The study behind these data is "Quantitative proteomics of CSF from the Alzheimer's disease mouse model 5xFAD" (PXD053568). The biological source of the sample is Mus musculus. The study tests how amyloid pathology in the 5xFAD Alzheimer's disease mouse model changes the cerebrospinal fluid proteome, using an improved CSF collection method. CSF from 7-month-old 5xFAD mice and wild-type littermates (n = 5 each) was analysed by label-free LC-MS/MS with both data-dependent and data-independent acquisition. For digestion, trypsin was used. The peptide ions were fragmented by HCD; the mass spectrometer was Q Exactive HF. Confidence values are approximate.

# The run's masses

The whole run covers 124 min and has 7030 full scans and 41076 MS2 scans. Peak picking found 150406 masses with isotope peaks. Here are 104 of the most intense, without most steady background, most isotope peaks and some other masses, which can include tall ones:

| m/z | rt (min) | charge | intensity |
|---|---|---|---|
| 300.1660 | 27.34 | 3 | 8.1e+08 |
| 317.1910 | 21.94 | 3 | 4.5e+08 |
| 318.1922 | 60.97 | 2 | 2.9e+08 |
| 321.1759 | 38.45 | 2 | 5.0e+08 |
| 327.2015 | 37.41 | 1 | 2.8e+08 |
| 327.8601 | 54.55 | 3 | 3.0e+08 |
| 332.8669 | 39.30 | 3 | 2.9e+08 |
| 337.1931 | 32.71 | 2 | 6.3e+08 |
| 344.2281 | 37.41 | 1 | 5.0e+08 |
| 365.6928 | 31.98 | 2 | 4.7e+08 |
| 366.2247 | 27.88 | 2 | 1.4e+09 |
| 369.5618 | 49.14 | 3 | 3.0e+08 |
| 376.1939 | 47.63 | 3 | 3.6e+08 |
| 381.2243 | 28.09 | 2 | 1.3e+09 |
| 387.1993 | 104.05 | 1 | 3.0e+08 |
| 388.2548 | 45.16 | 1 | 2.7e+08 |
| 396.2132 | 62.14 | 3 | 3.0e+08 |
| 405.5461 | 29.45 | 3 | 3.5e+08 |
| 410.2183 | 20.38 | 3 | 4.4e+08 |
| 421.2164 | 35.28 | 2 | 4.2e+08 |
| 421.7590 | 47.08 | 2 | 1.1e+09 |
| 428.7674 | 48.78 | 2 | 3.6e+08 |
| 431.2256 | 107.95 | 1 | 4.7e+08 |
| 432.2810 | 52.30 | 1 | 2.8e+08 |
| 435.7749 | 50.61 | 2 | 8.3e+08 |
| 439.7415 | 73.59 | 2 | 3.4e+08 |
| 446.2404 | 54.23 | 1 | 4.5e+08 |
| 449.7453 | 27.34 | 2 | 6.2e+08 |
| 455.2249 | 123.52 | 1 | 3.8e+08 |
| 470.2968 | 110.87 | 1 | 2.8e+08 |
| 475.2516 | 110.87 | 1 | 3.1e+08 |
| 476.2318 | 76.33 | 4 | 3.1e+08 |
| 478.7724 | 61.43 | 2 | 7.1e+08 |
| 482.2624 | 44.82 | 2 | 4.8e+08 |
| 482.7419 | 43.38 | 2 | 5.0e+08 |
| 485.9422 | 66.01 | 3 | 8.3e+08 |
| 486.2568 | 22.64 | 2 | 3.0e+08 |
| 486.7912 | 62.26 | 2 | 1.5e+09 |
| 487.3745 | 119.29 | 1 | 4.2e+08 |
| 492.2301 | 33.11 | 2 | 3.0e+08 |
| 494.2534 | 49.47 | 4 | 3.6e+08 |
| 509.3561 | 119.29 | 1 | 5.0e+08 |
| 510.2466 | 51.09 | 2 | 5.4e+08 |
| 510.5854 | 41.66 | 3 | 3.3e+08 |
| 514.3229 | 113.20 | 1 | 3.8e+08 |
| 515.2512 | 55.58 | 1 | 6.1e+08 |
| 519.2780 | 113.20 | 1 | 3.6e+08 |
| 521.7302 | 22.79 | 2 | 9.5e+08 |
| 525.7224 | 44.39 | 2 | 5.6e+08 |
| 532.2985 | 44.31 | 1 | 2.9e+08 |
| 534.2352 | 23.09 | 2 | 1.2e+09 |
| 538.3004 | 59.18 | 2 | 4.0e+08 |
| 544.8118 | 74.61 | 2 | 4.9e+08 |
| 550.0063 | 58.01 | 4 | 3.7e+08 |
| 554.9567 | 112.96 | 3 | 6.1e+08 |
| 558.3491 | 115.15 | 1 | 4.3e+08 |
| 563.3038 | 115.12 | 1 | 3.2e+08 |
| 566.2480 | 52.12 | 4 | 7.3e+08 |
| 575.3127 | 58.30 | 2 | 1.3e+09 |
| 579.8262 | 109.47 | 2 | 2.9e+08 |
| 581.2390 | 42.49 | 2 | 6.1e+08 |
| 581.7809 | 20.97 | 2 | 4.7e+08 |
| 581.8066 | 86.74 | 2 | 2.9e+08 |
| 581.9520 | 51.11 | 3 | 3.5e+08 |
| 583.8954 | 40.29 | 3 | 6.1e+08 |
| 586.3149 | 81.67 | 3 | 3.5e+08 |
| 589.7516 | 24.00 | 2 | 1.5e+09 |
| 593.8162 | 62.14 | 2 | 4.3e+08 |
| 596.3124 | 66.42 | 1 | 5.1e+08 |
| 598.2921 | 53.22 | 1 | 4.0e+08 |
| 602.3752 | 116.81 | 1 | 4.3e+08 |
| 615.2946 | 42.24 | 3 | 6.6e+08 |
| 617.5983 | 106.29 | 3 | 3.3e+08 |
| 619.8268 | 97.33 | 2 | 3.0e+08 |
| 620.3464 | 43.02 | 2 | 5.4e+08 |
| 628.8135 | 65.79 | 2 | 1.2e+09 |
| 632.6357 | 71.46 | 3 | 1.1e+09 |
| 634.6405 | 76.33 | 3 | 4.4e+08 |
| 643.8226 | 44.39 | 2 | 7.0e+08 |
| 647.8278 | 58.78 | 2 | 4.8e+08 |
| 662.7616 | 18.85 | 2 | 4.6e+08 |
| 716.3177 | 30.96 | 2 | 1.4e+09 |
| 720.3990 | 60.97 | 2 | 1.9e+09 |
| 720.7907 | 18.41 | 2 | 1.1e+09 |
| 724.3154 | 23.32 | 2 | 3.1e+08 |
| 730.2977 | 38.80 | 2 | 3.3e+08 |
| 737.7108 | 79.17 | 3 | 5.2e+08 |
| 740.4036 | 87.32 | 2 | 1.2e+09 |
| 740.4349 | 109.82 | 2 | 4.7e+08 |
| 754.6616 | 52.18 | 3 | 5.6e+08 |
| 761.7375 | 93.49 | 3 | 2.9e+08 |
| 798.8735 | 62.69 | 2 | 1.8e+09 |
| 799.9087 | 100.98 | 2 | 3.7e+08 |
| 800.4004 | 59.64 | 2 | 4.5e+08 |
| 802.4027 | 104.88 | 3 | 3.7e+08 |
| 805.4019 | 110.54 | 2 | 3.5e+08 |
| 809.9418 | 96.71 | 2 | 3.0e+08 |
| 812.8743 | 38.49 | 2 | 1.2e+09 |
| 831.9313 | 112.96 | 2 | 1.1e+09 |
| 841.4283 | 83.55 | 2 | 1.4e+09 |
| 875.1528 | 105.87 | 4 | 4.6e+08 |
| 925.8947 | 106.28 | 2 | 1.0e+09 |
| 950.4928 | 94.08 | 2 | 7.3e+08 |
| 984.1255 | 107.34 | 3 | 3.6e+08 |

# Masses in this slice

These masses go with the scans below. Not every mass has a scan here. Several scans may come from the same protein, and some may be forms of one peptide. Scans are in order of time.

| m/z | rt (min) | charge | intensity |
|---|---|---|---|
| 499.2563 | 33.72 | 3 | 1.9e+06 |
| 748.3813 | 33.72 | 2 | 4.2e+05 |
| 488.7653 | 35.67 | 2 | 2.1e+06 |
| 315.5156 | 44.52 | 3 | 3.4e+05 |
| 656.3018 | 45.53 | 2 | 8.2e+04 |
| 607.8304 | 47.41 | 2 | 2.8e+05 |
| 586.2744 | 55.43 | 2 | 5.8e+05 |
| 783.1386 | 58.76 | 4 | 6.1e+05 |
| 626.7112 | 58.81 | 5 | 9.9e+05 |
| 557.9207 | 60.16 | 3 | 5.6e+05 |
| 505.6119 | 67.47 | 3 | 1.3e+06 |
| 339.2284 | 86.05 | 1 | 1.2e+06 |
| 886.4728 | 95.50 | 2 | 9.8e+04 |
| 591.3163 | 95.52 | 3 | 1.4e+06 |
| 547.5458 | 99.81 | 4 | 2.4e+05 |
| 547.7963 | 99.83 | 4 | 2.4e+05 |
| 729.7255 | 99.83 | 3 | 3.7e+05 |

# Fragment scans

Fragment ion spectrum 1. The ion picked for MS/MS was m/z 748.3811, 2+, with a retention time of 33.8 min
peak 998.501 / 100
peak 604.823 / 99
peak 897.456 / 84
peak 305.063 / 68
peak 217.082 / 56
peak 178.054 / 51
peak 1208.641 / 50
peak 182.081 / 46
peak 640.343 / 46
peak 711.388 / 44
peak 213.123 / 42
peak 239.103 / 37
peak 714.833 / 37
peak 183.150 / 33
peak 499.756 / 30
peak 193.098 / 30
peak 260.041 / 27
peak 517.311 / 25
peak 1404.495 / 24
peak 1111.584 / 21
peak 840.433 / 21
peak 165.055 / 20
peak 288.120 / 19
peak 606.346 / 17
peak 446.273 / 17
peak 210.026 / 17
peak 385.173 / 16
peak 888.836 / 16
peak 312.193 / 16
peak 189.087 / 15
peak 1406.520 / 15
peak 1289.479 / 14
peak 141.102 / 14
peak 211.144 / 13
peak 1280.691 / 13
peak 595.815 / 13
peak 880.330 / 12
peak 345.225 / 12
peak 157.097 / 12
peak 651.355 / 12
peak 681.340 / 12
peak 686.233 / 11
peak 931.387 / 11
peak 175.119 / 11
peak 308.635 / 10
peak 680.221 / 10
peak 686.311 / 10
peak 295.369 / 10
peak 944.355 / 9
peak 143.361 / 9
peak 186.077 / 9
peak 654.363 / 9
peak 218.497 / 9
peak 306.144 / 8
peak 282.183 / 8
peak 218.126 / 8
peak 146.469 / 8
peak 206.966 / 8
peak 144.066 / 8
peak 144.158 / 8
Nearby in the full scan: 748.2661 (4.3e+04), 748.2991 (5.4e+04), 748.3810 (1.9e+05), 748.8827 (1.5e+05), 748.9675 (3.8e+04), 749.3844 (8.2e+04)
Matched peaks: 175.119 (y1+ +R), 345.225 (y3+ +GI), 446.273 (y4+ +T), 517.311 (y5+ +A), 654.363 (y6+ +H), 711.388 (y7+ +G), 840.433 (y8+ +E), 897.456 (y9+ +G), 998.501 (y10+ +T), 499.756 (y10++), 1111.584 (y11+ +I), 1208.641 (y12+ +P), 604.823 (y12++), 640.343 (y13++ +A), 217.082 (b2+ +SE), 288.120 (b3+ +A), 385.173 (b4+ +P), 595.815 (y12-H2O++), 189.087 (a2+), 183.150 (int. PI-CO), 211.144 (int. PI), 282.183 (int. API), 312.193 (int. PIT)
Possible peptides: {"SEAPITGEGHATGIR": "99%"}
From: Seizure protein 6 (Sez6, Q7TSK2)

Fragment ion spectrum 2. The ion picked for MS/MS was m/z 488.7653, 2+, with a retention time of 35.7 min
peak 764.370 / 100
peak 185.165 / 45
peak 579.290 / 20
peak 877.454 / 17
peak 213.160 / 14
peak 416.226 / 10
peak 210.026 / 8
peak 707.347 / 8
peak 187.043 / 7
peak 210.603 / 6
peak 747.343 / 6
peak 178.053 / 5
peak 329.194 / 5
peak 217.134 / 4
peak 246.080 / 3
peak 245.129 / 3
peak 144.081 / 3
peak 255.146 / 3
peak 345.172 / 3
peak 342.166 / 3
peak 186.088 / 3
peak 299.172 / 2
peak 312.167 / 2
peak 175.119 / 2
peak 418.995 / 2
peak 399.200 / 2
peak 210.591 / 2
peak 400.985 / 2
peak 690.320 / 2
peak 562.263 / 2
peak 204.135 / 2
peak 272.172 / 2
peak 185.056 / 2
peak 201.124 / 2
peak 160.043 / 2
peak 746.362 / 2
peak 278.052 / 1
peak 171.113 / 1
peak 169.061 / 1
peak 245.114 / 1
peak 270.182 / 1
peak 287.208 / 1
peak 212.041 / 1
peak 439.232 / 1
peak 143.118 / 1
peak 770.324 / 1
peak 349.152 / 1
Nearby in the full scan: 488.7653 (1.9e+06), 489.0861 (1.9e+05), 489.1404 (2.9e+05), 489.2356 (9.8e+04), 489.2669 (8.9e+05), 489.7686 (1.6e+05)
Matched peaks: 175.119 (y1+ +R), 272.172 (y2+ +P), 329.194 (y3+ +G), 416.226 (y4+ +S), 579.290 (y5+ +Y), 707.347 (y6+ +Q), 764.370 (y7+ +G), 877.454 (y8+ +L), 439.232 (y8++), 213.160 (b2+ +VL), 270.182 (b3+ +G), 255.146 (y2-NH3+), 312.167 (y3-NH3+), 399.200 (y4-NH3+), 562.263 (y5-NH3+), 690.320 (y6-NH3+), 345.172 (y6-H2O++), 746.362 (y7-H2O+), 747.343 (y7-NH3+), 185.165 (a2+), 143.118 (int. LG-CO), 171.113 (int. LG), 186.088 (int. GQ), 299.172 (int. LGQ), 349.152 (int. GQY)
Possible peptides: {"VLGQYSGPR": "99%"}
From: Seizure protein 6 (Sez6, Q7TSK2)

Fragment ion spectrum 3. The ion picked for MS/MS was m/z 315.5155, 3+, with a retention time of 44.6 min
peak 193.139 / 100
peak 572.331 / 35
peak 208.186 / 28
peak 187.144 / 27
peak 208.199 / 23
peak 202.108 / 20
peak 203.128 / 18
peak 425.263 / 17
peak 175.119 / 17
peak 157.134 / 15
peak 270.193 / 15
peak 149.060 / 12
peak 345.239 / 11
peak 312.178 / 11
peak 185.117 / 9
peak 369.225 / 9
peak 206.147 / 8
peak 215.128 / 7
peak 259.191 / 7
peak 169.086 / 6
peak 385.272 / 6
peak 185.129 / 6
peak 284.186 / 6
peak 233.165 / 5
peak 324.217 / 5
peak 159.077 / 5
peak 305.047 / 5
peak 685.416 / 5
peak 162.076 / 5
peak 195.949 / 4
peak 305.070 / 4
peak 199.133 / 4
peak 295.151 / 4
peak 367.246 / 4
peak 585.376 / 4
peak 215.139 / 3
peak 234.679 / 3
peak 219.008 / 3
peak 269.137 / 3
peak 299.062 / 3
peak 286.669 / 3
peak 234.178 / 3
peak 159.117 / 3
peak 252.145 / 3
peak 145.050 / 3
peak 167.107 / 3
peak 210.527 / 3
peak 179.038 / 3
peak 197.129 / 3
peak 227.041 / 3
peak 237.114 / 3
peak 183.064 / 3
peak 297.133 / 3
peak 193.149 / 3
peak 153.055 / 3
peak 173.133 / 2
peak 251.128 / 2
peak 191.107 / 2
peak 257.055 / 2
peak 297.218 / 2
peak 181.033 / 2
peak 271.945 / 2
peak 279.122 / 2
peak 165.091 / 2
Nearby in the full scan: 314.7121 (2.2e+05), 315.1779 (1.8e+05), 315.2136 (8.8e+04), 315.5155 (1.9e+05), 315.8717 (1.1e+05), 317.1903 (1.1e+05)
Matched peaks: 175.119 (y1+ +R), 312.178 (y2+ +H), 425.263 (y3+ +I), 572.331 (y4+ +F), 286.669 (y4++), 685.416 (y5+ +L), 159.077 (b2+ +SA), 295.151 (y2-NH3+)
Possible peptides: {"SATLFIHR": "99%"}
From: Transmembrane protein 132B (Tmem132b, F7BAB2)

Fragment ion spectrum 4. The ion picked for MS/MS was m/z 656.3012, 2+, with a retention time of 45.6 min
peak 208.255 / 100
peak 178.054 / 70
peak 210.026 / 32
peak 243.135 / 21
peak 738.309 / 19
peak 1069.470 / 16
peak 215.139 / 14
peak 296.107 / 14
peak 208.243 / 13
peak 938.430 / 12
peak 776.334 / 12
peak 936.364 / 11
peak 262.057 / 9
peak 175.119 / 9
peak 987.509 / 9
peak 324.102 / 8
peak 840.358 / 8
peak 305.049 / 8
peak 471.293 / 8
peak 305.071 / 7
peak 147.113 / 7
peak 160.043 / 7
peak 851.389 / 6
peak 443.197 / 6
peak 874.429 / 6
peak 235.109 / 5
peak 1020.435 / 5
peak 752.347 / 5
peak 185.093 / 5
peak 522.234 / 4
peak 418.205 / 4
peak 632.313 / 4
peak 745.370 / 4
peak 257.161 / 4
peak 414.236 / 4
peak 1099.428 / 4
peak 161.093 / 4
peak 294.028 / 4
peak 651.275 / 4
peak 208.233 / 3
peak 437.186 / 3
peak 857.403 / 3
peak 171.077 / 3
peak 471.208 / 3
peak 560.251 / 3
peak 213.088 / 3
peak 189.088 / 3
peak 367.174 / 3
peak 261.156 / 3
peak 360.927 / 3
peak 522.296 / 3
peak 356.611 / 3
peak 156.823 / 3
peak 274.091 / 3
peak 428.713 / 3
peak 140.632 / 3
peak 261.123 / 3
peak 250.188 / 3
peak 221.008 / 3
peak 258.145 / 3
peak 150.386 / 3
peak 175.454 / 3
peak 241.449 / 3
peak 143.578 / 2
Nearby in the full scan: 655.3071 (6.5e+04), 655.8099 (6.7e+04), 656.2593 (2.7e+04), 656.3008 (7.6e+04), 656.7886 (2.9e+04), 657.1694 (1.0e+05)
Matched peaks: 147.113 (y1+ +K), 522.234 (y4+ +SC(cam)Q), 651.275 (y5+ +E), 738.309 (y6+ +S), 851.389 (y7+ +I), 938.430 (y8+ +S), 1069.470 (y9+ +M), 243.135 (b2+ +LE), 257.161 (y2-H2O+), 258.145 (y2-NH3+), 443.197 (b4-H2O+), 215.139 (a2+)
Possible peptides: {"LEMSISESC(cam)QK": "99%"}
From: Transmembrane protein 132B (Tmem132b, F7BAB2)

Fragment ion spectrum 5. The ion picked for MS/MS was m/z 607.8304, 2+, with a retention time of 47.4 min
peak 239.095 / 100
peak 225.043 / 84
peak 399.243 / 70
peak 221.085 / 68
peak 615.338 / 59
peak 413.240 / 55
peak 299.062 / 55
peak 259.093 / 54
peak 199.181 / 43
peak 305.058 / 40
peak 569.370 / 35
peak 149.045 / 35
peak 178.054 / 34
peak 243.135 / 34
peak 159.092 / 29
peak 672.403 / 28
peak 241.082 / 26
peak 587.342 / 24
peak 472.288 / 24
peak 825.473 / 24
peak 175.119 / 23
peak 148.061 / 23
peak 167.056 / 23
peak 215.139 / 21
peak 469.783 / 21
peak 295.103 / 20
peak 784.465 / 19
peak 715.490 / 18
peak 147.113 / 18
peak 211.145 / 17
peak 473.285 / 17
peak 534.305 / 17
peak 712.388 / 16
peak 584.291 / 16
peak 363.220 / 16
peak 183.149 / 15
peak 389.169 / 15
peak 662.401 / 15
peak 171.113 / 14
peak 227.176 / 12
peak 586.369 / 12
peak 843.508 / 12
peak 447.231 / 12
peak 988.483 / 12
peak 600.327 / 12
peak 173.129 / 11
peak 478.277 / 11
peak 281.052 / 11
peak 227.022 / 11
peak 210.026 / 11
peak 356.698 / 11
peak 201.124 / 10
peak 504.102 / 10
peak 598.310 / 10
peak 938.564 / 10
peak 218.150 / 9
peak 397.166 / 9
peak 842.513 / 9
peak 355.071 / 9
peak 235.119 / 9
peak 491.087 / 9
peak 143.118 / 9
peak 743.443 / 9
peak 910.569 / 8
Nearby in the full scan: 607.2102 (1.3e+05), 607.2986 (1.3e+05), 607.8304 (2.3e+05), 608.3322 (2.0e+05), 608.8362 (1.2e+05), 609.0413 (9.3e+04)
Matched peaks: 148.061 (y1+ +E), 600.327 (y5+), 988.483 (y8+ +NHH), 227.176 (b2+ +LL), 478.277 (b4+ +NH), 615.338 (b5+ +H), 712.388 (b6+ +P), 356.698 (b6++), 825.473 (b7+ +L), 413.240 (b7++), 938.564 (b8+ +L), 469.783 (b8++), 534.305 (b9++ +E), 259.093 (y2-H2O+), 598.310 (b5-NH3+), 199.181 (a2+), 587.342 (a5+), 910.569 (a8+), 389.169 (int. NHH)
Possible peptides: {"LLNHHPLLEE": "99%"}
From: Seizure protein 6 (Sez6, Q7TSK2)

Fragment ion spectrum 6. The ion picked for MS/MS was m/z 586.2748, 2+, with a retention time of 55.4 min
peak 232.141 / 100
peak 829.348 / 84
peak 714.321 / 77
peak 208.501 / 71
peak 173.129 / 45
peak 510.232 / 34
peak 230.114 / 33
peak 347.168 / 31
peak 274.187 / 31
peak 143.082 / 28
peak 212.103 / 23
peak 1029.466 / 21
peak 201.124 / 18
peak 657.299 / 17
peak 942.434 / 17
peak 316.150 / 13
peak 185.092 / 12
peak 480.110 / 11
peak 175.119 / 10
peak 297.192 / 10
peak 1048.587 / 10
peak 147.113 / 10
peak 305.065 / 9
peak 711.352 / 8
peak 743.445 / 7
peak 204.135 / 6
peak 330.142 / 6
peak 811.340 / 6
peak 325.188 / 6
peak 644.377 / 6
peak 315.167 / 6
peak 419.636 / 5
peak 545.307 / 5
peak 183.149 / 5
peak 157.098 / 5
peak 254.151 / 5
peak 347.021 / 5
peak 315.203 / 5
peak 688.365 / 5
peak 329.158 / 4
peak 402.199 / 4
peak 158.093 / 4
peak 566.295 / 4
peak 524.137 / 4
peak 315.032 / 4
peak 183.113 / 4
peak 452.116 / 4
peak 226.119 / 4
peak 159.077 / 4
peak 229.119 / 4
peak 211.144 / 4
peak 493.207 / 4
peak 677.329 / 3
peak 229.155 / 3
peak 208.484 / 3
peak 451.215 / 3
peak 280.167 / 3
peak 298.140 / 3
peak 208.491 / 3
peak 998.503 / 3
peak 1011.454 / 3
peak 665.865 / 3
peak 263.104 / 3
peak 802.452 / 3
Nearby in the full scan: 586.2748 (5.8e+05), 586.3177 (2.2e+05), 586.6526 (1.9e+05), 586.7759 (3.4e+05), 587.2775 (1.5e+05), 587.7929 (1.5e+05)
Matched peaks: 175.119 (y1+ +R), 232.141 (y2+ +G), 347.168 (y3+ +N(deam)), 510.232 (y4+ +Y), 657.299 (y5+ +F), 714.321 (y6+ +G), 829.348 (y7+ +D), 942.434 (y8+ +L), 1029.466 (y9+ +S), 143.082 (b2+ +AA), 230.114 (b3+ +S), 158.093 (y1-NH3+), 329.158 (y3-H2O+), 330.142 (y3-NH3+), 493.207 (y4-NH3+), 811.340 (y7-H2O+), 1011.454 (y9-H2O+), 212.103 (b3-H2O+), 325.188 (b4-H2O+), 159.077 (int. AS), 173.129 (int. SL-CO), 183.113 (int. SL-H2O), 201.124 (int. SL), 229.119 (int. LD), 298.140 (int. SLD-H2O), 316.150 (int. SLD)
Possible peptides: {"AASLDGFYN(deam)GR": "99%"}
From: Seizure protein 6 (Sez6, Q7TSK2)

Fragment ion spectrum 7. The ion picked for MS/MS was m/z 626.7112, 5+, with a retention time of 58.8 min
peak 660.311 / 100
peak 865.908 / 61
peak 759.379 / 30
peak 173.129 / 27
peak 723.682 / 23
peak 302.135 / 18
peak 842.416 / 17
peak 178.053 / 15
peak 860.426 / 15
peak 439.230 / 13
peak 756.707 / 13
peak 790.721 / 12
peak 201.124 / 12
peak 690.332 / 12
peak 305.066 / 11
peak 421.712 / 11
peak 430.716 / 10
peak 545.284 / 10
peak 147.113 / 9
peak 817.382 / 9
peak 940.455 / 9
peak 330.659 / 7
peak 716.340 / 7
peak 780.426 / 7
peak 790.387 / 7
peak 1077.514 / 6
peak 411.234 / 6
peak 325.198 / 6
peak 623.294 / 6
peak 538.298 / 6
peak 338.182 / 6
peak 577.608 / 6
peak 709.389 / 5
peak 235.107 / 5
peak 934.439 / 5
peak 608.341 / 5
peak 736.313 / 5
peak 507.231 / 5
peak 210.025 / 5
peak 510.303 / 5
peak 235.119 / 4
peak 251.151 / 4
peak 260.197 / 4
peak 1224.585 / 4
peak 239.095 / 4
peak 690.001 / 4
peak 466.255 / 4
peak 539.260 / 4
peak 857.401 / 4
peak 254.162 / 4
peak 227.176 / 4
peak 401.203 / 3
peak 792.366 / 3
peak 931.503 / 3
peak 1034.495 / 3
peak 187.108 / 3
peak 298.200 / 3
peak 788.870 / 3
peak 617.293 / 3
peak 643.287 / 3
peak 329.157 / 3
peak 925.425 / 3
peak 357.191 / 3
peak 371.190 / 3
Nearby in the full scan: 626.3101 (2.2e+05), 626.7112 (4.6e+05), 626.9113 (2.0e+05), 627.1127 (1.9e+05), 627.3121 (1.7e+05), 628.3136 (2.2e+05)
Matched peaks: 147.113 (y1+ +K), 260.197 (y2+ +L), 608.341 (y5+ +GYQ), 709.389 (y6+ +T), 780.426 (y7+ +A), 940.455 (y8+ +C(cam)), 1077.514 (y9+ +H), 539.260 (y9++), 1224.585 (y10+ +F), 788.870 (y14++), 817.382 (y15++ +G), 865.908 (y16++ +P), 577.608 (y16+++), 934.439 (y17++ +H), 623.294 (y17+++), 1034.495 (y19++ +SL), 690.001 (y19+++), 723.682 (y20+++ +T), 756.707 (y21+++ +V), 790.387 (y22+++ +T), 254.162 (b2+ +RP), 325.198 (b3+ +A), 545.284 (b5+ +YG), 660.311 (b6+ +D), 330.659 (b6++), 759.379 (b7+ +V), 860.426 (b8+ +T), 430.716 (b8++), 857.401 (y16-NH3++), 925.425 (y17-H2O++), 643.287 (b6-NH3+), 371.190 (b7-H2O++), 842.416 (b8-H2O+), 421.712 (b8-H2O++), 173.129 (int. VT-CO), 201.124 (int. VT), 235.107 (int. AY), 235.119 (int. HP), 251.151 (int. LH), 338.182 (int. SLH), 439.230 (int. TSLH), 507.231 (int. PGGSAH), 690.332 (y19+++ 13C), 790.721 (y22+++ 13C)
Possible peptides: {"RPAYGDVTVTSLHPGGSAHFHC(cam)ATGYQLK with an M+2 precursor": "99%"}
From: Seizure protein 6 (Sez6, Q7TSK2)

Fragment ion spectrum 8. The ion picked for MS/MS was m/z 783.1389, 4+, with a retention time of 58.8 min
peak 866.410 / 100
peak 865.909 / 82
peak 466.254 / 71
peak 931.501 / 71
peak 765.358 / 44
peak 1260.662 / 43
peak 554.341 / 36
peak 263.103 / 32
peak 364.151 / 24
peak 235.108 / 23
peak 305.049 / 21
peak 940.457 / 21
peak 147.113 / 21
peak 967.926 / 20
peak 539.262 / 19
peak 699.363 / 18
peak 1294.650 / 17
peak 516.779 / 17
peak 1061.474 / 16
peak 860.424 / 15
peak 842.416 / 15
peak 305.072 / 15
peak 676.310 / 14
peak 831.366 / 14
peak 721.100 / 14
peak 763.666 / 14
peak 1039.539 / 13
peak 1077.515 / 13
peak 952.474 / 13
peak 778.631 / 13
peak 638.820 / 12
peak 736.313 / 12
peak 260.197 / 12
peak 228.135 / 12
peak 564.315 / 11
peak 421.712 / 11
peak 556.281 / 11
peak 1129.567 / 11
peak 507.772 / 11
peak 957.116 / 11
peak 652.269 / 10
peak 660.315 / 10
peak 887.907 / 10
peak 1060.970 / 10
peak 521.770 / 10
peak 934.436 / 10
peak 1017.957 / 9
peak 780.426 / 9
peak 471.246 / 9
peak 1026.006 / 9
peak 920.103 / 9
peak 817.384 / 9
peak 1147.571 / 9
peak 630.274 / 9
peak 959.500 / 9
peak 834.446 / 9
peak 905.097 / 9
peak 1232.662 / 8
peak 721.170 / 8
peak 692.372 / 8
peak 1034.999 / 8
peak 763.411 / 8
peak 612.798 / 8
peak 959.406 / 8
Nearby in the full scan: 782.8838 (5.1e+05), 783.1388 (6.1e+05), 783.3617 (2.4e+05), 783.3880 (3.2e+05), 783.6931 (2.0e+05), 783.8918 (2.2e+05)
Matched peaks: 147.113 (y1+ +K), 260.197 (y2+ +L), 780.426 (y7+), 940.457 (y8+ +C(cam)), 1077.515 (y9+ +H), 539.262 (y9++), 612.798 (y10++ +F), 817.384 (y15++), 865.909 (y16++ +P), 934.436 (y17++ +H), 660.315 (b6+), 860.424 (b8+ +VT), 959.500 (b9+ +V), 1147.571 (b11+ +TS), 1260.662 (b12+ +L), 699.363 (b13++ +H), 952.474 (b19++), 1026.006 (b20++ +F), 842.416 (b8-H2O+), 421.712 (b8-H2O++), 471.246 (b9-H2O++), 521.770 (b10-H2O++), 1129.567 (b11-H2O+), 931.501 (a9+), 1232.662 (a12+), 866.410 (y16++ 13C)
Possible peptides: {"RPAYGDVTVTSLHPGGSAHFHC(cam)ATGYQLK with an M+2 precursor": "90%"}
From: Seizure protein 6 (Sez6, Q7TSK2)

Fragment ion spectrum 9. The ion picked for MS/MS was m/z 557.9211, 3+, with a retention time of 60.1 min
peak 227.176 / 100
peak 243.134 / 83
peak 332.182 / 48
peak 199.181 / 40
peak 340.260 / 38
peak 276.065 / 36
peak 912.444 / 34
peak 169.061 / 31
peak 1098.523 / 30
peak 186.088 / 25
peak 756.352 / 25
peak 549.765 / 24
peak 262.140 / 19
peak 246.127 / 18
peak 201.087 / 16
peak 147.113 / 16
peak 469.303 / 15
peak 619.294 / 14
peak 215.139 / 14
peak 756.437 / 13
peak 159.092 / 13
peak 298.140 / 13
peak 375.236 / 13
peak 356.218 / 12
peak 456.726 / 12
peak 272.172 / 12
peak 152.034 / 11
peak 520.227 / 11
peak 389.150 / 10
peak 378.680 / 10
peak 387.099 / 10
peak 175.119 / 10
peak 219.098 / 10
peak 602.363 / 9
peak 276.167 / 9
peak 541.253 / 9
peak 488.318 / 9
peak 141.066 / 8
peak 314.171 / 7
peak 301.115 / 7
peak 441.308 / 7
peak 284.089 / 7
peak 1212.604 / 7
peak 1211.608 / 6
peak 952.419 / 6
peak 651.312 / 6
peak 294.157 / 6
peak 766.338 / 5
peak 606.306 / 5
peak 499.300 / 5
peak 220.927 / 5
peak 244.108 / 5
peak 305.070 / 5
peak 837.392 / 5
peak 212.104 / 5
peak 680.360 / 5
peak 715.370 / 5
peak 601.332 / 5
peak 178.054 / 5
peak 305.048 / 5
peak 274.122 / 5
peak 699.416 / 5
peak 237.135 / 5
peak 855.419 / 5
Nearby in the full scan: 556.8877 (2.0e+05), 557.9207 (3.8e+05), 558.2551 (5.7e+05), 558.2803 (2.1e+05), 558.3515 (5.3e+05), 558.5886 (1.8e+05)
Matched peaks: 147.113 (y1+ +K), 262.140 (y2+ +D), 520.227 (y4+ +EE), 619.294 (y5+ +V), 756.352 (y6+ +H), 378.680 (y6++), 855.419 (y7+ +V), 912.444 (y8+ +G), 456.726 (y8++), 1098.523 (y9+ +W), 549.765 (y9++), 1211.608 (y10+ +I), 606.306 (y10++), 186.088 (b2+ +GQ), 301.115 (b3+ +D), 541.253 (y9-NH3++), 169.061 (b2-NH3+), 284.089 (b3-NH3+), 294.157 (int. GVH), 389.150 (int. DC(cam)I), 159.092 (imm. W), 1212.604 (y10+ 13C)
Possible peptides: {"GQDC(cam)IWGVHVEEDK": "99%"}
From: Seizure protein 6 (Sez6, Q7TSK2)

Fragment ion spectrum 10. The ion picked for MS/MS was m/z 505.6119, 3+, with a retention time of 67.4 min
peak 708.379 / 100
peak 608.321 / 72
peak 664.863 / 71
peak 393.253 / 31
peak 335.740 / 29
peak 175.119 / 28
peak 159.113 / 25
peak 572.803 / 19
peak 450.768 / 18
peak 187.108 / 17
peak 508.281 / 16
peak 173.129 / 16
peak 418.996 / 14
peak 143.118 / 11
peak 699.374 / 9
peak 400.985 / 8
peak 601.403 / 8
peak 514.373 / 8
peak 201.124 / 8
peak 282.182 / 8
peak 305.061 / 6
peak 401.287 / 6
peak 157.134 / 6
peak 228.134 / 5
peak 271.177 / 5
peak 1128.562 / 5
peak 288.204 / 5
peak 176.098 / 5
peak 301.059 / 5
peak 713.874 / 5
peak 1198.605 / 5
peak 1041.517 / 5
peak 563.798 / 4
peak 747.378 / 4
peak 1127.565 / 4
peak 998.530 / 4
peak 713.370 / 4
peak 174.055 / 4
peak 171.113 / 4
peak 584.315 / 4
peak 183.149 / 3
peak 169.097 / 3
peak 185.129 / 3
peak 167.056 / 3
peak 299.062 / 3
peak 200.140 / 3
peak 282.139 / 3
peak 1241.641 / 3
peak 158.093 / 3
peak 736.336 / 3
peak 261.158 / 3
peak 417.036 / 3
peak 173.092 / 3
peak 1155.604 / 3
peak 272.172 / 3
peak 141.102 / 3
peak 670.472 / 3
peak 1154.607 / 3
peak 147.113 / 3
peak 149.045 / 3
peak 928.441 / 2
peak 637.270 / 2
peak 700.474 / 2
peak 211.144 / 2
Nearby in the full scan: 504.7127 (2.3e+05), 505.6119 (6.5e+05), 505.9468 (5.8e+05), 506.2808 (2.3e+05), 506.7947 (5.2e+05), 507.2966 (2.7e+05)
Matched peaks: 175.119 (y1+ +R), 288.204 (y2+ +I), 401.287 (y3+ +I), 514.373 (y4+ +L), 670.472 (y5+ +R), 335.740 (y5++), 393.253 (y6++ +D), 450.768 (y7++ +D), 508.281 (y8++ +D), 572.803 (y9++ +E), 608.321 (y10++ +A), 664.863 (y11++ +L), 708.379 (y12++ +S), 187.108 (b2+ +VS), 158.093 (y1-NH3+), 271.177 (y2-NH3+), 998.530 (y8-NH3+), 1127.565 (y9-NH3+), 563.798 (y9-H2O++), 1198.605 (y10-NH3+), 699.374 (y12-H2O++), 169.097 (b2-H2O+), 282.182 (b3-H2O+), 159.113 (a2+), 157.134 (int. LA-CO), 173.129 (int. SL-CO), 185.129 (int. LA), 201.124 (int. SL), 1128.562 (y9-NH3+ 13C)
Possible peptides: {"VSLAEDDDRLIIR": "99%"}
From: Seizure protein 6 (Sez6, Q7TSK2)

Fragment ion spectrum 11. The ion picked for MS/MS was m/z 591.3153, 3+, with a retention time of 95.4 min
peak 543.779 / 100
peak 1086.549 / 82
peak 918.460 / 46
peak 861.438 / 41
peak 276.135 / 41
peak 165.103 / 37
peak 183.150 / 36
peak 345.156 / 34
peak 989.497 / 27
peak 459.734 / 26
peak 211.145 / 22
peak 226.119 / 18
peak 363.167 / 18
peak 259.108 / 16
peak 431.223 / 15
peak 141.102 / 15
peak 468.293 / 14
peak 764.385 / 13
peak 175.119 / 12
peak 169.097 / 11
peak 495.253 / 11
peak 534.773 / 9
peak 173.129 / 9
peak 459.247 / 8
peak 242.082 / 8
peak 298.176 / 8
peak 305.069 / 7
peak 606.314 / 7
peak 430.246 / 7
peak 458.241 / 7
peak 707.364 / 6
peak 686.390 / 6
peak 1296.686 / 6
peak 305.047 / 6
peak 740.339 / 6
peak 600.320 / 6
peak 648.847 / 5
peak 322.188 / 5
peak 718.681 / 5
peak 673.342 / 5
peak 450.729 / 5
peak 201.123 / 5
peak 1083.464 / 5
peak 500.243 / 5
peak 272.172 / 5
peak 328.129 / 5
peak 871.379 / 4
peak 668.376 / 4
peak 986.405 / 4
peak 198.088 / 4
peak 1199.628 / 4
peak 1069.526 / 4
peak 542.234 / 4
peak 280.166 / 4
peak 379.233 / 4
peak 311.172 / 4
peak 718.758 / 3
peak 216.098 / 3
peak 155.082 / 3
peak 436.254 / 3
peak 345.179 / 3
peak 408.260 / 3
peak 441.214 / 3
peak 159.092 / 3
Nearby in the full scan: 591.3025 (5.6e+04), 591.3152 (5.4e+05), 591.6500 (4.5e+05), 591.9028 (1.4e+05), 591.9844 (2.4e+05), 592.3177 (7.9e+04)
Matched peaks: 175.119 (y1+ +R), 322.188 (y2+ +F), 459.247 (y3+ +H), 606.314 (y4+ +F), 707.364 (y5+ +T), 764.385 (y6+ +G), 861.438 (y7+ +P), 431.223 (y7++), 918.460 (y8+ +G), 459.734 (y8++), 989.497 (y9+ +A), 495.253 (y9++), 1086.549 (y10+ +P), 543.779 (y10++), 1199.628 (y11+ +L), 600.320 (y11++), 1296.686 (y12+ +P), 648.847 (y12++), 276.135 (b2+ +FQ), 363.167 (b3+ +S), 686.390 (b6+ +LPL), 345.179 (y5-H2O++), 450.729 (y8-H2O++), 1069.526 (y10-NH3+), 534.773 (y10-H2O++), 259.108 (b2-NH3+), 345.156 (b3-H2O+), 458.241 (b4-H2O+), 668.376 (b6-H2O+), 141.102 (int. PA-CO), 155.082 (int. GP), 169.097 (int. PA), 173.129 (int. SL-CO), 183.150 (int. LP-CO), 198.088 (int. QS-H2O), 201.123 (int. SL), 211.145 (int. LP), 216.098 (int. QS), 226.119 (int. PAG), 280.166 (int. SLP-H2O), 298.176 (int. SLP), 379.233 (int. PLPA), 436.254 (int. PLPAG)
Possible peptides: {"FQSLPLPAGPGTFHFR": "99%"}
From: Seizure protein 6 (Sez6, Q7TSK2)

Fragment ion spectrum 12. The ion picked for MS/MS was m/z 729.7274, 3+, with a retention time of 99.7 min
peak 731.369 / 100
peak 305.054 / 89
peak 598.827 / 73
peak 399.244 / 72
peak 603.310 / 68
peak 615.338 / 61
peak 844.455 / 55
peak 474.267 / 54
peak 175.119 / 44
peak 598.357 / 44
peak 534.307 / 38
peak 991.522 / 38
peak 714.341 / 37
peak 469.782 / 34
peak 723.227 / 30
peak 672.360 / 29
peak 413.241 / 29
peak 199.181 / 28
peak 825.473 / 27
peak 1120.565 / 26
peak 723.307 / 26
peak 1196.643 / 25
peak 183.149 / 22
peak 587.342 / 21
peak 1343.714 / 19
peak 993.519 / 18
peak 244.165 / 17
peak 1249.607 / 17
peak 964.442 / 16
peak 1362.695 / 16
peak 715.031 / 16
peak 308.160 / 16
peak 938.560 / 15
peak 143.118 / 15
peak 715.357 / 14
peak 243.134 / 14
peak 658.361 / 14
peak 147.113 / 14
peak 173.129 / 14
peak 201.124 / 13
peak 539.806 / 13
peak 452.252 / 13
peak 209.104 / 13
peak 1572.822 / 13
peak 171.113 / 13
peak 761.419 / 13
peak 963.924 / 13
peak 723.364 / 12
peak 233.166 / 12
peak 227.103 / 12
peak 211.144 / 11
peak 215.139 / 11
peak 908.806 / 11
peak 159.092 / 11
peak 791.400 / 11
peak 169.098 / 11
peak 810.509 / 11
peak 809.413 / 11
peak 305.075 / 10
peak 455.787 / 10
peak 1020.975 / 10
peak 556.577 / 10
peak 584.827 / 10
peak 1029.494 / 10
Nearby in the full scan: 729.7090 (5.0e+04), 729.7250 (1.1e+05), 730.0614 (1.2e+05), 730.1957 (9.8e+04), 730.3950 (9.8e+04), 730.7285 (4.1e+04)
Relative to scan 5, this peptide measures about 972.51 Da heavier. Recurring here: scan 5's b5+, b7+, b7++, b8+, b8++ and b9++. Shifted by that mass: that scan's y1+ to 1120.565 (y9+ here), y5+ to 1572.822 (y13+ here).
Matched peaks: 175.119 (y1+ +R), 474.267 (y4+ +GLE), 603.310 (y5+ +E), 731.369 (y6+ +Q), 844.455 (y7+ +L), 991.522 (y8+ +F), 1120.565 (y9+ +E), 1249.607 (y10+ +E), 1362.695 (y11+ +L), 1572.822 (y13+ +PL), 615.338 (b5+), 825.473 (b7+ +PL), 413.241 (b7++), 938.560 (b8+ +L), 469.782 (b8++), 534.307 (b9++ +E), 1196.643 (b10+ +E), 598.827 (b10++), 1343.714 (b11+ +F), 672.360 (b11++), 714.341 (y6-NH3+), 199.181 (a2+), 587.342 (a5+), 143.118 (int. GL-CO), 171.113 (int. GL), 183.149 (int. PL-CO), 211.144 (int. PL), 215.139 (int. LE-CO), 243.134 (int. LE)
Possible peptides: {"LLNHHPLLEEFLQEGLER": "99%"}
From: Seizure protein 6 (Sez6, Q7TSK2)

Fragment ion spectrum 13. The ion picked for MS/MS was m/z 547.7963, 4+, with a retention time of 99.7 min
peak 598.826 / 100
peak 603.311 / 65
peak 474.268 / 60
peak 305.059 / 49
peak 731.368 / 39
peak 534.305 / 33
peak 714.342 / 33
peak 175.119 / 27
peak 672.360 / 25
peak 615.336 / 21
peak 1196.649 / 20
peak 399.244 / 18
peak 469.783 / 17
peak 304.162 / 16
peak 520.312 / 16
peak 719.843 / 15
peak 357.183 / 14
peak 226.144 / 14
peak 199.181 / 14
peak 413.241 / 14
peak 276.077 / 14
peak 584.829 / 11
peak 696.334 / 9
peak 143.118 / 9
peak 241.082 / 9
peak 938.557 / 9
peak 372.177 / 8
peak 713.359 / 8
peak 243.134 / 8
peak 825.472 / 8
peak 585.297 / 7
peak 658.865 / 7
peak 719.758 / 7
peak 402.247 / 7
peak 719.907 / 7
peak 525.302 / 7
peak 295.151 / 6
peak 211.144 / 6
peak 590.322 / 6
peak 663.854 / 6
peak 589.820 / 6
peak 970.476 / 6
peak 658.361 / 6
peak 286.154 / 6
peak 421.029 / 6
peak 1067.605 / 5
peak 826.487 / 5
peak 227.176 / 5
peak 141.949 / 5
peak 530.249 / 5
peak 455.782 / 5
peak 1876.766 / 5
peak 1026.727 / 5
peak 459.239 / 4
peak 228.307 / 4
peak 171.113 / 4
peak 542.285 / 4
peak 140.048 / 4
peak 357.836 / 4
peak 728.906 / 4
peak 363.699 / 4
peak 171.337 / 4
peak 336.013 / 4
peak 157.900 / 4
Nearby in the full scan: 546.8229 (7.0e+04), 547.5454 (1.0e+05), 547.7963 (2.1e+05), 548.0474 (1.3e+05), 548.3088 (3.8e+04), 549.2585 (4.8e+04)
Matched peaks: 175.119 (y1+ +R), 304.162 (y2+ +E), 474.268 (y4+ +GL), 603.311 (y5+ +E), 731.368 (y6+ +Q), 227.176 (b2+ +LL), 615.336 (b5+ +NHH), 825.472 (b7+ +PL), 413.241 (b7++), 938.557 (b8+ +L), 469.783 (b8++), 1067.605 (b9+ +E), 534.305 (b9++), 1196.649 (b10+ +E), 598.826 (b10++), 672.360 (b11++ +F), 728.906 (b12++ +L), 286.154 (y2-H2O+), 585.297 (y5-H2O+), 713.359 (y6-H2O+), 714.342 (y6-NH3+), 357.183 (y6-H2O++), 525.302 (b9-H2O++), 589.820 (b10-H2O++), 663.854 (b11-NH3++), 199.181 (a2+), 143.118 (int. GL-CO), 171.113 (int. GL), 211.144 (int. PL), 243.134 (int. LE), 372.177 (int. HHP), 590.322 (b10-H2O++ 13C)
Possible peptides: {"LLNHHPLLEEFLQEGLER with an M+1 precursor": "99%"}
From: Seizure protein 6 (Sez6, Q7TSK2)

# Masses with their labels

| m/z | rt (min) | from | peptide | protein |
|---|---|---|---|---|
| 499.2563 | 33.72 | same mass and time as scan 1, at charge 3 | SEAPITGEGHATGIR | Sez6 |
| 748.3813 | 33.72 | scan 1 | SEAPITGEGHATGIR | Sez6 |
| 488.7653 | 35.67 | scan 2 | VLGQYSGPR | Sez6 |
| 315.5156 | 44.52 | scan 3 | SATLFIHR | Tmem132b |
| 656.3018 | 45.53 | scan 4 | LEMSISESC(cam)QK | Tmem132b |
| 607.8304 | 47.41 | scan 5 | LLNHHPLLEE | Sez6 |
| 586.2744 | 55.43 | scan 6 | AASLDGFYN(deam)GR | Sez6 |
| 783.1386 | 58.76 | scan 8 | RPAYGDVTVTSLHPGGSAHFHC(cam)ATGYQLK with an M+2 precursor | Sez6 |
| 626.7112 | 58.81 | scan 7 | RPAYGDVTVTSLHPGGSAHFHC(cam)ATGYQLK with an M+2 precursor | Sez6 |
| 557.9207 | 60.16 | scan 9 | GQDC(cam)IWGVHVEEDK | Sez6 |
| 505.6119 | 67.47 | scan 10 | VSLAEDDDRLIIR | Sez6 |
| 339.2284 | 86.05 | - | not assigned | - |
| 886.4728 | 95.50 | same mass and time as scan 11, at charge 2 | FQSLPLPAGPGTFHFR | Sez6 |
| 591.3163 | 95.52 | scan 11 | FQSLPLPAGPGTFHFR | Sez6 |
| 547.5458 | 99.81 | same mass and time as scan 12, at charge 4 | LLNHHPLLEEFLQEGLER | Sez6 |
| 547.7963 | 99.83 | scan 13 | LLNHHPLLEEFLQEGLER with an M+1 precursor | Sez6 |
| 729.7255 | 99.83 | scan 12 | LLNHHPLLEEFLQEGLER | Sez6 |

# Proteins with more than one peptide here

- Scans 1, 2, 5, 6, 7, 8, 9, 10, 11, 12 and 13: 9 peptides of Seizure protein 6 (Sez6, Q7TSK2). These scans cover residues 22-36, 66-83, 331-346, 359-387, 459-471, 613-626, 655-663 and 894-904 of its 991 residues.
- Scans 3 and 4: 2 peptides of Transmembrane protein 132B (Tmem132b, F7BAB2). These scans cover residues 73-80 and 764-774 of its 1078 residues.